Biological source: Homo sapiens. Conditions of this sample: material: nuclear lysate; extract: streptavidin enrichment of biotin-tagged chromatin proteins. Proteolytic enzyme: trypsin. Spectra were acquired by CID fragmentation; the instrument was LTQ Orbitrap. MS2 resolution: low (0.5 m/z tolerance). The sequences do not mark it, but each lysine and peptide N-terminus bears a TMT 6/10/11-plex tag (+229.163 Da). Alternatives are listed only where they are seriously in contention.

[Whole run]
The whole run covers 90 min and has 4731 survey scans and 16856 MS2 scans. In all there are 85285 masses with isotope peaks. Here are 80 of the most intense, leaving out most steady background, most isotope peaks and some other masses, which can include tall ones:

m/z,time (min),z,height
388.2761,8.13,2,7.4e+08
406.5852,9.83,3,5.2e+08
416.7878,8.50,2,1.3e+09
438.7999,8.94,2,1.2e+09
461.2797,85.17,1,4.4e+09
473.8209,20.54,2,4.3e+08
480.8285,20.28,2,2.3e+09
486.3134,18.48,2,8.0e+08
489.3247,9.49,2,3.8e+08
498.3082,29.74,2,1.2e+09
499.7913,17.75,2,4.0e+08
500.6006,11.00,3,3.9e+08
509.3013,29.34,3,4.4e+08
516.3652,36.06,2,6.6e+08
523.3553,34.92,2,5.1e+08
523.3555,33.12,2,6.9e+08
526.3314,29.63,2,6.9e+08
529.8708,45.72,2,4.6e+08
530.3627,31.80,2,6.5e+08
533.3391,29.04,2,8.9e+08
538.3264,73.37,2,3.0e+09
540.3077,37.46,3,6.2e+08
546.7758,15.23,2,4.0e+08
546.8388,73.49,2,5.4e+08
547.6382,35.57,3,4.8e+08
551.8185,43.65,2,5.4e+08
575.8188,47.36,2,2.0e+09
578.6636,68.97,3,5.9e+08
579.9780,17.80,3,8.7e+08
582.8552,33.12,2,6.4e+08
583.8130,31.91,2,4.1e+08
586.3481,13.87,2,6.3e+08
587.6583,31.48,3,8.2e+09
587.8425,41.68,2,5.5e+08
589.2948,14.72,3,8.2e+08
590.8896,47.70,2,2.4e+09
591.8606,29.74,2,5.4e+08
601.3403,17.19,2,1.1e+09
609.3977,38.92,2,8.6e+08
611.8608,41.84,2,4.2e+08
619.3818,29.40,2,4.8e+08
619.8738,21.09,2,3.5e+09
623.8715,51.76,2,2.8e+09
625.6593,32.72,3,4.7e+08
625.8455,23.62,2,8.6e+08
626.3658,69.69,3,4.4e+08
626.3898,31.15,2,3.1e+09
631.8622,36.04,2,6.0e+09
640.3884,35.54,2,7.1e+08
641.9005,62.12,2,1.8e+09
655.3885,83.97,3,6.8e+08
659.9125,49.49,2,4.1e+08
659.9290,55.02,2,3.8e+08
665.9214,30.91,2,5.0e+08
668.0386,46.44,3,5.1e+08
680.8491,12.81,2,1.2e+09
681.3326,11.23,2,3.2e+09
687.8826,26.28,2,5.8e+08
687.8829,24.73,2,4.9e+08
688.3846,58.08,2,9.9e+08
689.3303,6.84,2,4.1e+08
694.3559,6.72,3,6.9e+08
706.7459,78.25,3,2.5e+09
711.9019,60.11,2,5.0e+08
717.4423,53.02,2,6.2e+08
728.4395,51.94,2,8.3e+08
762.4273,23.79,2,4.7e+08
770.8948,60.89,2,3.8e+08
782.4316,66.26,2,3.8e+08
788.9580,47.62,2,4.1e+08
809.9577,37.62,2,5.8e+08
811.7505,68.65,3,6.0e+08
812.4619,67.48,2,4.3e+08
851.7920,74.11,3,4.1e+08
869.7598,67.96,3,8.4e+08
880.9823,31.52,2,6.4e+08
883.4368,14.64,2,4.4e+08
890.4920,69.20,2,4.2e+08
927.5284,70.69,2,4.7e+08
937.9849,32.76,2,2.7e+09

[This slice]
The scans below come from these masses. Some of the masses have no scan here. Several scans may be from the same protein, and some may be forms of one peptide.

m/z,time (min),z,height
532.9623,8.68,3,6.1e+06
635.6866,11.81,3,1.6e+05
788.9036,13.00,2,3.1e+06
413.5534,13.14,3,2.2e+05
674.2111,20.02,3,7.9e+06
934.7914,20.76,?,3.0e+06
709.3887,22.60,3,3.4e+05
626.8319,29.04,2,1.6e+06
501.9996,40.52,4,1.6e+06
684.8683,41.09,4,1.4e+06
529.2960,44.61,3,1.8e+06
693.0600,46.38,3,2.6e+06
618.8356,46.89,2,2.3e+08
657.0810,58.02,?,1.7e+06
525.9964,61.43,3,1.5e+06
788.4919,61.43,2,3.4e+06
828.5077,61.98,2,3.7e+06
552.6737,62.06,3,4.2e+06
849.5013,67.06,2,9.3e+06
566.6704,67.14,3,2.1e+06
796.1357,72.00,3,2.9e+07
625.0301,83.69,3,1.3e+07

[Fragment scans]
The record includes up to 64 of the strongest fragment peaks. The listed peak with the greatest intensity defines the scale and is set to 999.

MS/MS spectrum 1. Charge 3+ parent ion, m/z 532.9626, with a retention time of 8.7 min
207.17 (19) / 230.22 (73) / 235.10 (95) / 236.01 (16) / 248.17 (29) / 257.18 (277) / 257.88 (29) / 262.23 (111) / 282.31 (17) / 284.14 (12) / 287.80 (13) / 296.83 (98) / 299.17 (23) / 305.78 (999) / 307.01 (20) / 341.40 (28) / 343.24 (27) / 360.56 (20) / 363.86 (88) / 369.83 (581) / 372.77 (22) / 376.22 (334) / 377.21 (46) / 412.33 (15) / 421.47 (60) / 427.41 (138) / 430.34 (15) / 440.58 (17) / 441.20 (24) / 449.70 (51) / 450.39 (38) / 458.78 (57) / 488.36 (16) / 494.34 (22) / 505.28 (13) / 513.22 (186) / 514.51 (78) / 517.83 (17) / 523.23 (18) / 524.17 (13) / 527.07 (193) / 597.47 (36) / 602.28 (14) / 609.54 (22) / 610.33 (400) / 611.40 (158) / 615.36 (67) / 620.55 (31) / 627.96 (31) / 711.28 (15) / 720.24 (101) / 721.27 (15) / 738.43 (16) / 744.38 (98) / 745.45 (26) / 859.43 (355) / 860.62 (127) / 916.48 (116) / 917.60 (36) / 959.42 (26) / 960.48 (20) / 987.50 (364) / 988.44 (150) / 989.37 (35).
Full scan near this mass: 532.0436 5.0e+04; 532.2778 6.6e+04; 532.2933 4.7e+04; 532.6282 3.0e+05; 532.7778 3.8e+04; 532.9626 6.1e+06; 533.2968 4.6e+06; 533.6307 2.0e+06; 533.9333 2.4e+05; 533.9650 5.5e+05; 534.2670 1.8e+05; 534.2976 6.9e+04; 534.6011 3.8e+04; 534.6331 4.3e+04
What it could be: {"IGNTEDGAPHK": "99%"}
Fragment annotation: 257.18: y2++; 305.78: y3++; 341.40: y4++; 343.24: b1+; 363.86: b5-H2O++; 369.83: y5++; 372.77: b5++; 376.22: y1+; 377.21: y1+ M+1; 427.41: y6++; 449.70: b7-H2O++; 458.78: b7++; 494.34: b8++; 513.22: y2+; 527.07: precursor-H2O+++; 610.33: y3+; 615.36: b4+; 627.96: y10++; 738.43: y5+; 744.38: b5+; 745.45: b5+ M+1; 859.43: b6+; 860.62: b6+ M+1; 916.48: b7+; 917.60: b7+ M+1; 987.50: b8+; 988.44: b8+ M+1

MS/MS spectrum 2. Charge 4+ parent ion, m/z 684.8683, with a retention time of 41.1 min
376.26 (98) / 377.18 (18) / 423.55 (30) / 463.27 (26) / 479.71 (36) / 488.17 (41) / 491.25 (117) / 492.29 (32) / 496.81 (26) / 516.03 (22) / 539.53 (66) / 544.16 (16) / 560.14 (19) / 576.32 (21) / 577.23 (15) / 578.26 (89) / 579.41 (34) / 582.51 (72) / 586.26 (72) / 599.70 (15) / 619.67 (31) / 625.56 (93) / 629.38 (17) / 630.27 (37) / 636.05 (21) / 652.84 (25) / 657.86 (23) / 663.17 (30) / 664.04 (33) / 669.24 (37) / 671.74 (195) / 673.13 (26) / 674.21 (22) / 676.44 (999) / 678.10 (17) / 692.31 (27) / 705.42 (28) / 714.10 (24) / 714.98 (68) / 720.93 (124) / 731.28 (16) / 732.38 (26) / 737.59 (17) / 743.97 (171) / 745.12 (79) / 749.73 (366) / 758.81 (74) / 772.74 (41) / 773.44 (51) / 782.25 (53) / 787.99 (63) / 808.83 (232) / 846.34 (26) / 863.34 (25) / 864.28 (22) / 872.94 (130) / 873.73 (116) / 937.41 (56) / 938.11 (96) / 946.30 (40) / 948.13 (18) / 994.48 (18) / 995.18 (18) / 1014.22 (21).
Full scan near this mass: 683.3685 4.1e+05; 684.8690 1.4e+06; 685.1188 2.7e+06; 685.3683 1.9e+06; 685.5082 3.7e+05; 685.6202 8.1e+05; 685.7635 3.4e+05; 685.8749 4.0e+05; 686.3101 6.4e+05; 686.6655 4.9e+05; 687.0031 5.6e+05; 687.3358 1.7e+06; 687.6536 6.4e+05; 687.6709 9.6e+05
What it could be: {"KLEEVLSTEGAEENGNSDK": "99%"}
Fragment annotation: 376.26: y1+; 377.18: y1+ M+1; 491.25: y2+; 492.29: y2+ M+1; 578.26: y3+; 579.41: y3+ M+1; 625.56: y10++; 692.31: y4+; 749.73: y5+ or b17+++; 808.83: b11++; 863.34: y6+; 872.94: b12++

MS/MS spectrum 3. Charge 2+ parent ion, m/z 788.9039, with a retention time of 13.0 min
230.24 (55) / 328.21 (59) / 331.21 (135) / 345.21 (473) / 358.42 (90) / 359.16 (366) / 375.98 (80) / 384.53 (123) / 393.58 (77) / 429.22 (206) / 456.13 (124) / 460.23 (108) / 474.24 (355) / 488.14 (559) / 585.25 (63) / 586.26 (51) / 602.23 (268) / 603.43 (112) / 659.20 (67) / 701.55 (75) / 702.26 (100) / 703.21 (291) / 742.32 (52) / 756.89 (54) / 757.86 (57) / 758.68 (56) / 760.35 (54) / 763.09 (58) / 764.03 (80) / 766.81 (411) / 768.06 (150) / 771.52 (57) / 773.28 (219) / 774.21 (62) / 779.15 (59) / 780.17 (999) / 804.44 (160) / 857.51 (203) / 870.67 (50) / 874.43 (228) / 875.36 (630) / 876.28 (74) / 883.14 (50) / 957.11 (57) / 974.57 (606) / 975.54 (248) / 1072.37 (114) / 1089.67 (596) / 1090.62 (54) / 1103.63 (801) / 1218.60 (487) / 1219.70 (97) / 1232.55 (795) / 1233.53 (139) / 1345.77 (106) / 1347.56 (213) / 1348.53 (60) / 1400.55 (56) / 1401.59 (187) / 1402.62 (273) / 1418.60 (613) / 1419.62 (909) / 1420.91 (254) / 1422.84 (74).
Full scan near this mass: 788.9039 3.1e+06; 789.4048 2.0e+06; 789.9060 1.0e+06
What it could be: {"EENTTAVEEIGR": "99%"}
Fragment annotation: 328.21: y3-NH3+; 331.21: a1+; 345.21: y3+; 359.16: b1+; 456.13: y4-H2O+; 460.23: a2+; 474.24: y4+; 488.14: b2+; 602.23: b3+; 702.26: y6+; 703.21: b4+; 773.28: y7+; 774.21: y7+ M+1; 780.17: precursor-H2O++; 804.44: b5+; 857.51: b6-H2O+ or y8-NH3+; 874.43: y8+; 875.36: b6+; 876.28: b6+ M+1; 974.57: b7+; 1089.67: y10+; 1090.62: y10+ M+1; 1103.63: b8+; 1218.60: y11+; 1219.70: y11+ M+1; 1232.55: b9+; 1233.53: b9+ M+1; 1345.77: b10+; 1402.62: b11+

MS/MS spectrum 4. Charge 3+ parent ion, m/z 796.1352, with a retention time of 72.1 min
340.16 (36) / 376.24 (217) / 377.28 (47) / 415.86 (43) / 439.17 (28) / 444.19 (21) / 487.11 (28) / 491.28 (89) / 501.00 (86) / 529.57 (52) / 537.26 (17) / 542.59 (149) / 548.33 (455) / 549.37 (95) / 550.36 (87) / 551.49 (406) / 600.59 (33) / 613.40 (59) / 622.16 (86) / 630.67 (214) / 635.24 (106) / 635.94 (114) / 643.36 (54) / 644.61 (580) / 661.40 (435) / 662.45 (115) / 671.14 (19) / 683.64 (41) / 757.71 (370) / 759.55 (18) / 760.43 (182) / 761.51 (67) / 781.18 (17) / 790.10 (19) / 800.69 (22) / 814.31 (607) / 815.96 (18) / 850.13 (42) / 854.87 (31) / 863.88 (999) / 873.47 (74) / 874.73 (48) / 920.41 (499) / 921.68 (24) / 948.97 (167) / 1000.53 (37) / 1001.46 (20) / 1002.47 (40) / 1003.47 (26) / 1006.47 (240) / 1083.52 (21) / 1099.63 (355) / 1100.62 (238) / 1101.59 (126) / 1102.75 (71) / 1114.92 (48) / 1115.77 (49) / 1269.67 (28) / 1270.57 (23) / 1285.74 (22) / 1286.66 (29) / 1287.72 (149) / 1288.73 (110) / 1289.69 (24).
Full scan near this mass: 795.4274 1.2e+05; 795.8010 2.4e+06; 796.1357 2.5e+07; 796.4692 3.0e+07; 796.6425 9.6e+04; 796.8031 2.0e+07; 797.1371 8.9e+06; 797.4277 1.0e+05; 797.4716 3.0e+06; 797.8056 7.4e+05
What it could be: {"KNEGLTWPELVIGDK": "99%"}
Fragment annotation: 376.24: y1+; 377.28: y1+ M+1; 415.86: b3++; 444.19: b4++; 491.28: y2+; 501.00: b5++; 548.33: y3+; 549.37: y3+ M+1; 551.49: b6++; 644.61: b7++; 661.40: y4+; 662.45: y4+ M+1; 757.71: b9++; 760.43: y5+; 761.51: y5+ M+1; 814.31: b10++; 863.88: b11++; 873.47: y6+; 920.41: b12++; 948.97: b13++; 1000.53: b5+; 1001.46: b5+ M+1; 1002.47: y7+; 1003.47: y7+ M+1; 1006.47: b14++; 1099.63: y8+; 1100.62: y8+ M+1; 1269.67: b7-H2O+; 1270.57: b7-H2O+ M+1; 1285.74: y9+; 1287.72: b7+; 1288.73: b7+ M+1

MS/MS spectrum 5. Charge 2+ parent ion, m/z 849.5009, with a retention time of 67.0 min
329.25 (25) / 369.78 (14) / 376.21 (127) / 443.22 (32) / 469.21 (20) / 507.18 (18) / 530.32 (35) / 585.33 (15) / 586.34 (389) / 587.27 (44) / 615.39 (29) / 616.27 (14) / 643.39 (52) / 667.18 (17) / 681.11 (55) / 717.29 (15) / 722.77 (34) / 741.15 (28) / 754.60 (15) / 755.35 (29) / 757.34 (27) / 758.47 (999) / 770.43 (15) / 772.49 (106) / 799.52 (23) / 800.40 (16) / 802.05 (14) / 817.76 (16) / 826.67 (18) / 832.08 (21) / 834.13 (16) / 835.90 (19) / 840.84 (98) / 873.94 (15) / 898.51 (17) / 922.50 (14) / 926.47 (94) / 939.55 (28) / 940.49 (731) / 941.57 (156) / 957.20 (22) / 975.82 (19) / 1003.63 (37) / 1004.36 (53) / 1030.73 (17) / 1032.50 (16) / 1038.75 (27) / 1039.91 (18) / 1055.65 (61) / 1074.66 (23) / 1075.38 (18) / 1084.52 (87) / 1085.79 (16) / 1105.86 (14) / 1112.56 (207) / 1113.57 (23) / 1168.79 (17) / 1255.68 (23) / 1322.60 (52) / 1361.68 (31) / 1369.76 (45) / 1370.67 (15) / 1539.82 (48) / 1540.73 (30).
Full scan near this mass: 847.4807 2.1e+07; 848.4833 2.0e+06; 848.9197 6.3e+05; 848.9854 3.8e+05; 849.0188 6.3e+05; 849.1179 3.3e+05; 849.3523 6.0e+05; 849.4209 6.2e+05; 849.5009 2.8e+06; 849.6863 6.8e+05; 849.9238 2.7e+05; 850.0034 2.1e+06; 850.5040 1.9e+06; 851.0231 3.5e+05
What it could be: {"VNSLDPAWPIK": "99%"}
Fragment annotation: 329.25: b1+; 376.21: y1+; 443.22: b2+; 530.32: b3+; 586.34: y3+; 587.27: y3+ M+1; 615.39: a4+; 643.39: b4+; 755.35: y4-NH3+; 758.47: b5+; 772.49: y4+; 926.47: b7+; 940.49: y6+; 941.57: y6+ M+1; 1055.65: y7+; 1084.52: a8+; 1112.56: b8+; 1113.57: b8+ M+1; 1255.68: y9+; 1322.60: b10+; 1369.76: y10+; 1370.67: y10+ M+1

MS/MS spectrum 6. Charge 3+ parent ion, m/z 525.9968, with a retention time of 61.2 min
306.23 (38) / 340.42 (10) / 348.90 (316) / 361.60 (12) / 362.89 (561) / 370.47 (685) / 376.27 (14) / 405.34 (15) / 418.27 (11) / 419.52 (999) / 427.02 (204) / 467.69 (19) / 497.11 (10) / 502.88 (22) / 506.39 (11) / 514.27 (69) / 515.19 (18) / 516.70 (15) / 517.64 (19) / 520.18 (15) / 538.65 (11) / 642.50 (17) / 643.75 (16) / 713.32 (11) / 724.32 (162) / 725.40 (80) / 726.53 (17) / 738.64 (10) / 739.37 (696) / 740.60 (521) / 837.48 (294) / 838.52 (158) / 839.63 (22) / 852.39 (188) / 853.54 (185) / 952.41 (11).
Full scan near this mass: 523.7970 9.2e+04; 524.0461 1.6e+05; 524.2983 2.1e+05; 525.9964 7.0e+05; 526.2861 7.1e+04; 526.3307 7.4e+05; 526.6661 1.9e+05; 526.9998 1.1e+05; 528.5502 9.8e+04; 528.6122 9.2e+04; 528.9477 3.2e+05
What it could be: {"AVNPIIPPTGLVR": "90%"}
Fragment annotation: 306.23: b4++; 362.89: b5++; 370.47: y7++; 419.52: b6++; 427.02: y8++; 514.27: b3+; 515.19: b3+ M+1; 724.32: b5+; 725.40: b5+ M+1; 739.37: y7+; 837.48: b6+; 838.52: b6+ M+1; 852.39: y8+

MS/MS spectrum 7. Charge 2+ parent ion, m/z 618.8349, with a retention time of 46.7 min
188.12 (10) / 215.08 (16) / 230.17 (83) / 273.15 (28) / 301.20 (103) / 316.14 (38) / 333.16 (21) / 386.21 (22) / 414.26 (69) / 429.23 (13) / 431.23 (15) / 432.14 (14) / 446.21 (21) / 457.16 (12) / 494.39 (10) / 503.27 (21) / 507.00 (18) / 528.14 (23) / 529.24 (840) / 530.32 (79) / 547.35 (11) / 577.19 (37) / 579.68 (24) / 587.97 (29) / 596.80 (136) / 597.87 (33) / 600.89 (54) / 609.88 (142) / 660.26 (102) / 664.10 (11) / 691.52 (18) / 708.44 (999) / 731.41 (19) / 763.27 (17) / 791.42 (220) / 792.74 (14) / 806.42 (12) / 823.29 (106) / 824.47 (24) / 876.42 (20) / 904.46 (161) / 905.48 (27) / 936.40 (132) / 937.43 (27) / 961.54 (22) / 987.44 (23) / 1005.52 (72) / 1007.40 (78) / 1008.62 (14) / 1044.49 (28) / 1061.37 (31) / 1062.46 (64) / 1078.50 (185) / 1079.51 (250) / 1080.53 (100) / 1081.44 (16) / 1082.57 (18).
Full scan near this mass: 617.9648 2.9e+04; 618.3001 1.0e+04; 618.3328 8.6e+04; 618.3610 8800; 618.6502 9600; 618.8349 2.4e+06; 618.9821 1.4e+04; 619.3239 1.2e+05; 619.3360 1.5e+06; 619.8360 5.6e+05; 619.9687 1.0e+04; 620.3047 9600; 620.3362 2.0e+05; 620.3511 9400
What it could be: {"ALDMMLTGR": "99%"}
Fragment annotation: 273.15: a1+; 301.20: b1+; 316.14: y3-NH3+; 333.16: y3+; 386.21: a2+; 414.26: b2+; 446.21: y4+; 529.24: b3+; 530.32: b3+ M+1; 577.19: y5+; 609.88: precursor-H2O++; 660.26: b4+; 708.44: y6+; 791.42: b5+; 823.29: y7+; 824.47: y7+ M+1; 904.46: b6+; 905.48: b6+ M+1; 936.40: y8+; 937.43: y8+ M+1; 987.44: b7-H2O+; 1005.52: b7+; 1044.49: b8-H2O+; 1062.46: b8+

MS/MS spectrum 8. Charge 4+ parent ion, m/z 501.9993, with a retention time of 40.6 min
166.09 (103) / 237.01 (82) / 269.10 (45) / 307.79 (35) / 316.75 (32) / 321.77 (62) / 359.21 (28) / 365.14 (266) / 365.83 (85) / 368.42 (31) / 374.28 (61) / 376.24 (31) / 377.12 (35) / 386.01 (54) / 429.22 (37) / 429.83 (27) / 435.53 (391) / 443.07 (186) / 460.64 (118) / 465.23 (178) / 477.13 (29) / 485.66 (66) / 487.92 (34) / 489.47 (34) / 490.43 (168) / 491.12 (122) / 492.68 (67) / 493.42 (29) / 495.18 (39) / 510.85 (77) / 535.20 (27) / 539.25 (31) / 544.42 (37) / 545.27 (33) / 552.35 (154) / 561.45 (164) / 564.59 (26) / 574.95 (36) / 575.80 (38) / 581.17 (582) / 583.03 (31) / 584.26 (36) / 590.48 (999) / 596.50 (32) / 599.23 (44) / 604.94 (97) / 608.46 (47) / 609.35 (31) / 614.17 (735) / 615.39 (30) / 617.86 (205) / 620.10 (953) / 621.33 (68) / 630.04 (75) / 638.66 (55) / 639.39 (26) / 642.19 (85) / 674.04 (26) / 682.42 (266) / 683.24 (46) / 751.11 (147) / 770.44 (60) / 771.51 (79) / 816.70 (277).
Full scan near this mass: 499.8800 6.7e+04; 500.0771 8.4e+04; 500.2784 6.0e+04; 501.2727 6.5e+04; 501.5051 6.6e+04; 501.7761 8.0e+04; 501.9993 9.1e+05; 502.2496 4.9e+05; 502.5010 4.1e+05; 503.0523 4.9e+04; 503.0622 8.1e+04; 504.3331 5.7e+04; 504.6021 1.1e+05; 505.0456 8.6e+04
What it could be: {"LRDDQYTLEHMHAF": "99%"}
Fragment annotation: 166.09: y1+; 237.01: y2+; 365.14: b4++; 443.07: y7++; 552.35: b7-H2O++; 561.45: b7++; 590.48: b12+++; 614.17: b3+ or b13+++; 617.86: b8++; 642.19: y5+; 682.42: b9++; 751.11: b10++; 816.70: b11++

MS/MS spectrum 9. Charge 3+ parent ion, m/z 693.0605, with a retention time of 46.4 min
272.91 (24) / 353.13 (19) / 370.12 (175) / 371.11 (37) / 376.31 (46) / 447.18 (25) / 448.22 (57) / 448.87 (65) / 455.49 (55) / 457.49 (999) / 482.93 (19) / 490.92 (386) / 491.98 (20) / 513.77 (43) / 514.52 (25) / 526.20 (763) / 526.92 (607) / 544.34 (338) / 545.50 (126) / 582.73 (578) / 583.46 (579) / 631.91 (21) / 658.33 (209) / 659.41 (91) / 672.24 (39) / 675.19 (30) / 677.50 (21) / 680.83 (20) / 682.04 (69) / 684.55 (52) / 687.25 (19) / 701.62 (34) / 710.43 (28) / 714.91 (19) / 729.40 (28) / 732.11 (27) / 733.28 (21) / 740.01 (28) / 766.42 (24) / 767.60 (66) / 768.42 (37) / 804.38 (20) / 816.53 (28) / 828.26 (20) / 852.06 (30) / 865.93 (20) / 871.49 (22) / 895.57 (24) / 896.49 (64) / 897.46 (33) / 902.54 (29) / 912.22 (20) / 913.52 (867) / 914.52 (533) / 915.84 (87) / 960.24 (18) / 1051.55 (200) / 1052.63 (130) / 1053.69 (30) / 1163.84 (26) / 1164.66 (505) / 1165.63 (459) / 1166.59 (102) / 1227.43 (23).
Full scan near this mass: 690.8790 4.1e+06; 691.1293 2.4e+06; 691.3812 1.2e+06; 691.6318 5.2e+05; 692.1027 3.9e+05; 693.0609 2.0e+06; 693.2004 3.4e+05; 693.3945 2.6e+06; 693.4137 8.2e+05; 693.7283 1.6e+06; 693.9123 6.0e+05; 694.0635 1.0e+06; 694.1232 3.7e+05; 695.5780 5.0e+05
What it could be: {"PEPELNAAIPSANPAK": "99%"}
Fragment annotation: 376.31: y1+; 457.49: y7++; 490.92: b7++; 513.77: y8++; 526.20: b8++; 544.34: y3+; 545.50: y3+ M+1; 582.73: b9++; 658.33: y4+; 659.41: y4+ M+1; 710.43: b12++; 729.40: y5+; 816.53: y6+; 895.57: y7-H2O+; 896.49: y7-NH3+; 897.46: y7-NH3+ M+1; 913.52: y7+; 914.52: y7+ M+1; 1051.55: b8+; 1052.63: b8+ M+1; 1164.66: b9+; 1165.63: b9+ M+1

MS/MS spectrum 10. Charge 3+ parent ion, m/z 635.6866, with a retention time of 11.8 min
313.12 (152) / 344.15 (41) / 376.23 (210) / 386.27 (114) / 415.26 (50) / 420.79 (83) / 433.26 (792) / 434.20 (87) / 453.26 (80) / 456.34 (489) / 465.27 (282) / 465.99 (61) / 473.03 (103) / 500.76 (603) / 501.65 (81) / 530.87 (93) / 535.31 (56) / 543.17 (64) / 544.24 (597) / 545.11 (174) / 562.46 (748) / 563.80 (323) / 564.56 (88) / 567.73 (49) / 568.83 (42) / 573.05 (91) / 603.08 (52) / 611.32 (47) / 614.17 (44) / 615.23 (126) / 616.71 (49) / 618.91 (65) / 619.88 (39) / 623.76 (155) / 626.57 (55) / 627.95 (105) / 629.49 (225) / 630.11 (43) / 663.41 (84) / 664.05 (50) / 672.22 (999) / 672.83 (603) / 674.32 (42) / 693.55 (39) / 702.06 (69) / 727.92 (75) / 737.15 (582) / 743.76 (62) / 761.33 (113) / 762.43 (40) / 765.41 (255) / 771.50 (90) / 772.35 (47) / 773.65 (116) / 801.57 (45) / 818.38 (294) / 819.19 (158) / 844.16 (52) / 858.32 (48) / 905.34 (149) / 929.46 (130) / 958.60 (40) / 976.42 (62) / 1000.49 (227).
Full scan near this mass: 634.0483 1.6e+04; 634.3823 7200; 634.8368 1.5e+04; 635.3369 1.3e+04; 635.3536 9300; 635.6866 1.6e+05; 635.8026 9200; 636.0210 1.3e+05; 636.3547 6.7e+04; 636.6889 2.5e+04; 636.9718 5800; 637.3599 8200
What it could be: {"ATGAVAASAASGQAEGK": "99%"}
Fragment annotation: 376.23: y1+; 415.26: y2-H2O+; 420.79: b8-H2O++; 433.26: y2+; 434.20: y2+ M+1; 453.26: y7++; 456.34: b9-H2O++; 465.27: b9++; 500.76: b10++; 535.31: b11-H2O++; 544.24: b11++; 562.46: y3+; 563.80: b12-H2O++; 567.73: y10++; 573.05: b12++; 611.32: b5-H2O+; 615.23: y4-H2O+; 627.95: b13-H2O++; 663.41: b14-H2O++; 672.22: b14++; 727.92: b15-H2O++; 737.15: b15++; 761.33: y5+; 762.43: y5+ M+1; 765.41: b16++; 771.50: b7+; 772.35: b7+ M+1; 818.38: y6+; 819.19: y6+ M+1; 858.32: b8+; 905.34: y7+; 929.46: b9+; 976.42: y8+; 1000.49: b10+

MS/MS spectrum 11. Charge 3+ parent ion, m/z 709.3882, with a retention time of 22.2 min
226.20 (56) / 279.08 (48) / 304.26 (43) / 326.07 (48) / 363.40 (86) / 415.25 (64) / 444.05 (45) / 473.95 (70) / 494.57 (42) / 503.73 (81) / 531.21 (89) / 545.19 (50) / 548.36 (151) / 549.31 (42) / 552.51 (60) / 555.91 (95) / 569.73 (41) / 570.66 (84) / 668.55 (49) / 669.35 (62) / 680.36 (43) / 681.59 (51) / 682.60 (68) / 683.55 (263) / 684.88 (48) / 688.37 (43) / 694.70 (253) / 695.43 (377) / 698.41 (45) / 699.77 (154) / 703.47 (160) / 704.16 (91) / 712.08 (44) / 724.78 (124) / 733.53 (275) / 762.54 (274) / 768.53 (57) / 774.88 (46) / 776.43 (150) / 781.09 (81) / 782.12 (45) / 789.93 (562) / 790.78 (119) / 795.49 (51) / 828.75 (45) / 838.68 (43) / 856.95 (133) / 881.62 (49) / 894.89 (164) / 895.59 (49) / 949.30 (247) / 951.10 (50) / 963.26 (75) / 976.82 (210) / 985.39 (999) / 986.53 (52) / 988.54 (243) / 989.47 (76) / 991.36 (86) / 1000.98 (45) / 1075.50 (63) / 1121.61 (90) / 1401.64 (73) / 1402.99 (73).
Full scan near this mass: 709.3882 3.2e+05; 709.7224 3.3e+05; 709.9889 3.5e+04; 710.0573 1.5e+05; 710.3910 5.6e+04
What it could be: {"GQGPRPQTSPETLPLYR": "99%"}
Fragment annotation: 226.20: y3++; 363.40: b5++; 415.25: b2+; 531.21: y4-NH3+; 548.36: y4+; 549.31: y4+ M+1; 703.47: precursor-H2O+++; 724.78: b12-H2O++ or b12-NH3++; 733.53: b12++; 762.54: y6+; 781.09: b13-H2O++; 789.93: b13++; 838.68: b14++; 856.95: y15++; 894.89: b15++; 976.82: b16++; 988.54: y8+; 989.47: y8+ M+1; 1075.50: y9+; 1121.61: b9-NH3+; 1401.64: y12+

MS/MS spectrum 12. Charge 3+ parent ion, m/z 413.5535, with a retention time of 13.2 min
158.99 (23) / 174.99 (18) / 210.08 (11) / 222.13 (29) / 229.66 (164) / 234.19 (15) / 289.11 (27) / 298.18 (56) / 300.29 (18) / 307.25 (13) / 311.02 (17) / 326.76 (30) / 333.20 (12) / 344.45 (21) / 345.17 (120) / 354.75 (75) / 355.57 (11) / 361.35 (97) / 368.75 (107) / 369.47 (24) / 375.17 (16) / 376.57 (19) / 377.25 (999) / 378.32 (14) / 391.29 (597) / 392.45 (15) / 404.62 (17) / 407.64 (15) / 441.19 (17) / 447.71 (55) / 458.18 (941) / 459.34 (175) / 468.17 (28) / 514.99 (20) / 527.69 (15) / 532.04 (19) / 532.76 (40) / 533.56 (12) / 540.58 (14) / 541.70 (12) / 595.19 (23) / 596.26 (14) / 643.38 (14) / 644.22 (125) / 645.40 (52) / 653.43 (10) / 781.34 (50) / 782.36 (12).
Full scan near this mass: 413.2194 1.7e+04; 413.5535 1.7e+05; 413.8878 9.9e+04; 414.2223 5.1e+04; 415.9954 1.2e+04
What it could be: {"DIWHPGER": "99%"}
Fragment annotation: 158.99: imm(W); 229.66: y4++; 289.11: y5-H2O++; 298.18: y5++; 345.17: b1+; 391.29: y6++ or b4++; 447.71: y7++; 458.18: y4+ or b2+; 468.17: b6++; 532.76: b7++; 595.19: y5+; 644.22: b3+; 645.40: b3+ M+1

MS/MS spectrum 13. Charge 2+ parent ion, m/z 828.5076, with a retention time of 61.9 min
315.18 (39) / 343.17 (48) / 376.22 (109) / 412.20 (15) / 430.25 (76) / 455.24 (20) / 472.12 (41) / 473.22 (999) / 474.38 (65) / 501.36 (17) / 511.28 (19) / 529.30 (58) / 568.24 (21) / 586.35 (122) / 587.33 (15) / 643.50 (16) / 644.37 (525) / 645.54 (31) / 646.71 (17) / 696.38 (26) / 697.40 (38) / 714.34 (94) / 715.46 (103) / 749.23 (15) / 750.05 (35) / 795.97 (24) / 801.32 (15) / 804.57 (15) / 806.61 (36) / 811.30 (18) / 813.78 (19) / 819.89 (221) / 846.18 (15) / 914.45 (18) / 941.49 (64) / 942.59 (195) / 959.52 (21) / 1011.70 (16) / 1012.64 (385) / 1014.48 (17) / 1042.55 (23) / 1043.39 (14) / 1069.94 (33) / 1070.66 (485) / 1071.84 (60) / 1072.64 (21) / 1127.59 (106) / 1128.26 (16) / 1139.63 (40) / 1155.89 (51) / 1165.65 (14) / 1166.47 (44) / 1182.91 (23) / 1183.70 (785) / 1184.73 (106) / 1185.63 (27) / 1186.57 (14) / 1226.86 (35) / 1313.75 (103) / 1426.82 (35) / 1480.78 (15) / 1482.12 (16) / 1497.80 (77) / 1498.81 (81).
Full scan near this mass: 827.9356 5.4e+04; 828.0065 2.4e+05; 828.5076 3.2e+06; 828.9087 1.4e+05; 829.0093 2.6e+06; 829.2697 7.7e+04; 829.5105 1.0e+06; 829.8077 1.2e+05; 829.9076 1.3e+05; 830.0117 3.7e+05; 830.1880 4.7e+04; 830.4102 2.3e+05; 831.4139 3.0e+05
What it could be: {"LSVDANLQIPK": "99%"}
Fragment annotation: 315.18: a1+; 343.17: b1+; 376.22: y1+; 412.20: b2-H2O+; 430.25: b2+; 473.22: y2+; 474.38: y2+ M+1; 501.36: a3+; 511.28: b3-H2O+; 529.30: b3+; 586.35: y3+; 587.33: y3+ M+1; 644.37: b4+; 645.54: b4+ M+1; 696.38: y4-H2O+; 714.34: y4+; 715.46: b5+; 941.49: y6+; 942.59: b7+; 1012.64: y7+; 1042.55: a8+; 1070.66: b8+; 1071.84: b8+ M+1; 1127.59: y8+; 1165.65: b9-H2O+; 1166.47: b9-NH3+; 1183.70: b9+; 1184.73: b9+ M+1; 1313.75: y10+

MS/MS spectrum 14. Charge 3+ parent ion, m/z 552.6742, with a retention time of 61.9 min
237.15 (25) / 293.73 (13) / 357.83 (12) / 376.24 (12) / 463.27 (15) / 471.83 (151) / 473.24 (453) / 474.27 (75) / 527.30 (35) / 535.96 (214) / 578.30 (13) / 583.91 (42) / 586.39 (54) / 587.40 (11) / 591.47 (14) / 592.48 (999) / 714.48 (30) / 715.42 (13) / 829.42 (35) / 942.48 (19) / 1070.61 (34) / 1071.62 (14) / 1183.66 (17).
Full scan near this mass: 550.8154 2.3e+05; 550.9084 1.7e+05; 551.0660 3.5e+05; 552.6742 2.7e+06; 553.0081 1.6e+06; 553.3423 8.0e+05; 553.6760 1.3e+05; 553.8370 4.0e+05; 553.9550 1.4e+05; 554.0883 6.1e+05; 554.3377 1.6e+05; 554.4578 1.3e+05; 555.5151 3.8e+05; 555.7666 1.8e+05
The same neutral mass as scan 13, at another charge and at about the same time. Recurring here: that scan's b5+, b7+, b8+, b9+, y1+, y2+, y3+ and y4+.
What it could be: {"LSVDANLQIPK": "99%"}
Fragment annotation: 237.15: y2++; 376.24: y1+; 473.24: y2+; 474.27: y2+ M+1; 535.96: b8++; 586.39: y3+; 587.40: y3+ M+1; 592.48: b9++; 714.48: y4+; 715.42: b5+; 829.42: b6+; 942.48: b7+; 1070.61: b8+; 1071.62: b8+ M+1; 1183.66: b9+

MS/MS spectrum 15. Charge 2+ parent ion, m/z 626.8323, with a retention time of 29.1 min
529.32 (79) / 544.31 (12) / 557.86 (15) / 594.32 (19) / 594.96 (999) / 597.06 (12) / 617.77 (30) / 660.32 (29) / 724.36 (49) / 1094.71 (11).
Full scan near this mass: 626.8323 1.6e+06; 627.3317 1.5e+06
Against scan 7, the neutral mass is about 15.99 Da heavier. Recurring here: that scan's b3+ and b4+. Moved by the same mass: that scan's y6+ to 724.36.
What it could be: {"ALDMM[Oxidation]LTGR": "75%", "ALDM[Oxidation]MLTGR": "5%"}
Fragment annotation (best match): 529.32: b3+; 617.77: precursor-H2O++; 660.32: b4+; 724.36: y6+

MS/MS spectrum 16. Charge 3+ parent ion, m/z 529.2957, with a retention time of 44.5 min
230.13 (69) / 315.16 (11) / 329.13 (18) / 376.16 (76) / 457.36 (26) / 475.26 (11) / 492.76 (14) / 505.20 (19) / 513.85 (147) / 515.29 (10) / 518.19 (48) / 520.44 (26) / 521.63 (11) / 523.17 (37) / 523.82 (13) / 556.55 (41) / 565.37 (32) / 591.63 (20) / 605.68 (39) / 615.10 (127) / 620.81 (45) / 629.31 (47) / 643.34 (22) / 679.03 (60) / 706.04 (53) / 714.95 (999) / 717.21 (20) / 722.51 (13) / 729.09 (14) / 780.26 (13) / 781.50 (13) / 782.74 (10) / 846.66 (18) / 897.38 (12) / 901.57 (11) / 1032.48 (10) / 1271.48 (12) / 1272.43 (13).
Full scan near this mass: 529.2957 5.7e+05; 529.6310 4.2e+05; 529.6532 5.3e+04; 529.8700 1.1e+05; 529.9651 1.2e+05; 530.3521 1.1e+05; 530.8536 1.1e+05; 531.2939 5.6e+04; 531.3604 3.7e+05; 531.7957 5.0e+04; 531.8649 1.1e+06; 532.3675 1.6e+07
What it could be: {"VQWYPEGVK and a sodium ion in place of a proton (+21.982 Da), position not fixed by the fragments": "90%"}
Fragment annotation: 329.13: b1+; 376.16: y1+; 475.26: y2+; 523.17: precursor-H2O+++; 565.37: y7++; 605.68: b8++; 615.10: a3+; 629.31: y8++; 643.34: b3+

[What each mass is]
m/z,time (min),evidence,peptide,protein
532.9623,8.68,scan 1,IGNTEDGAPHK,UBE2O
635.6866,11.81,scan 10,ATGAVAASAASGQAEGK,SLTM
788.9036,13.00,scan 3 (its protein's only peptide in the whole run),EENTTAVEEIGR,MBIP (rests on one peptide)
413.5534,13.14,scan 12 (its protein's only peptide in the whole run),DIWHPGER,ERCC6L2 (rests on one peptide)
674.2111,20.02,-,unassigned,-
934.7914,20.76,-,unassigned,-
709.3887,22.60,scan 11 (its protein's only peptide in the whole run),GQGPRPQTSPETLPLYR,ADAMTSL4 (rests on one peptide)
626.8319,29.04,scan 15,ALDMM[Oxidation]LTGR (uncertain),"HADHA, if the peptide is right"
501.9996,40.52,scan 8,LRDDQYTLEHMHAF,NUDCD1
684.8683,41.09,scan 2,KLEEVLSTEGAEENGNSDK,PPM1G
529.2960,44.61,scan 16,"VQWYPEGVK and a sodium ion in place of a proton (+21.982 Da), position not fixed by the fragments",UBE2O
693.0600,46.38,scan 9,PEPELNAAIPSANPAK,PDCD6IP
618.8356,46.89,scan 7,ALDMMLTGR,HADHA
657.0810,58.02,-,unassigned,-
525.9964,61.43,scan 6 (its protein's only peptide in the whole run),AVNPIIPPTGLVR,POLR3F (rests on one peptide)
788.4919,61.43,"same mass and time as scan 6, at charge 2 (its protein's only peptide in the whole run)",AVNPIIPPTGLVR,POLR3F (rests on one peptide)
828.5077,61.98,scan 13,LSVDANLQIPK,PCF11
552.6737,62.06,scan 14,LSVDANLQIPK,PCF11
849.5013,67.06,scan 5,VNSLDPAWPIK,PCF11
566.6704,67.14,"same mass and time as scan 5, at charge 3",VNSLDPAWPIK,PCF11
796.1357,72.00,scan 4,KNEGLTWPELVIGDK,NUDCD1
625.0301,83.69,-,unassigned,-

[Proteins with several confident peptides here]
- Scans 1 and 16: 2 peptides of (E3-independent) E2 ubiquitin-conjugating enzyme (UBE2O, Q9C0C9). These scans cover residues 124-132 and 662-672 of its 1292 residues.
- Scans 4 and 8: 2 peptides of NudC domain-containing protein 1 (NUDCD1, Q96RS6). These scans cover residues 46-59 and 351-365 of its 583 residues.
- Scans 5, 13 and 14: 2 peptides of Pre-mRNA cleavage complex 2 protein Pcf11 (PCF11, O94913). These scans cover residues 138-148 and 644-654 of its 1555 residues.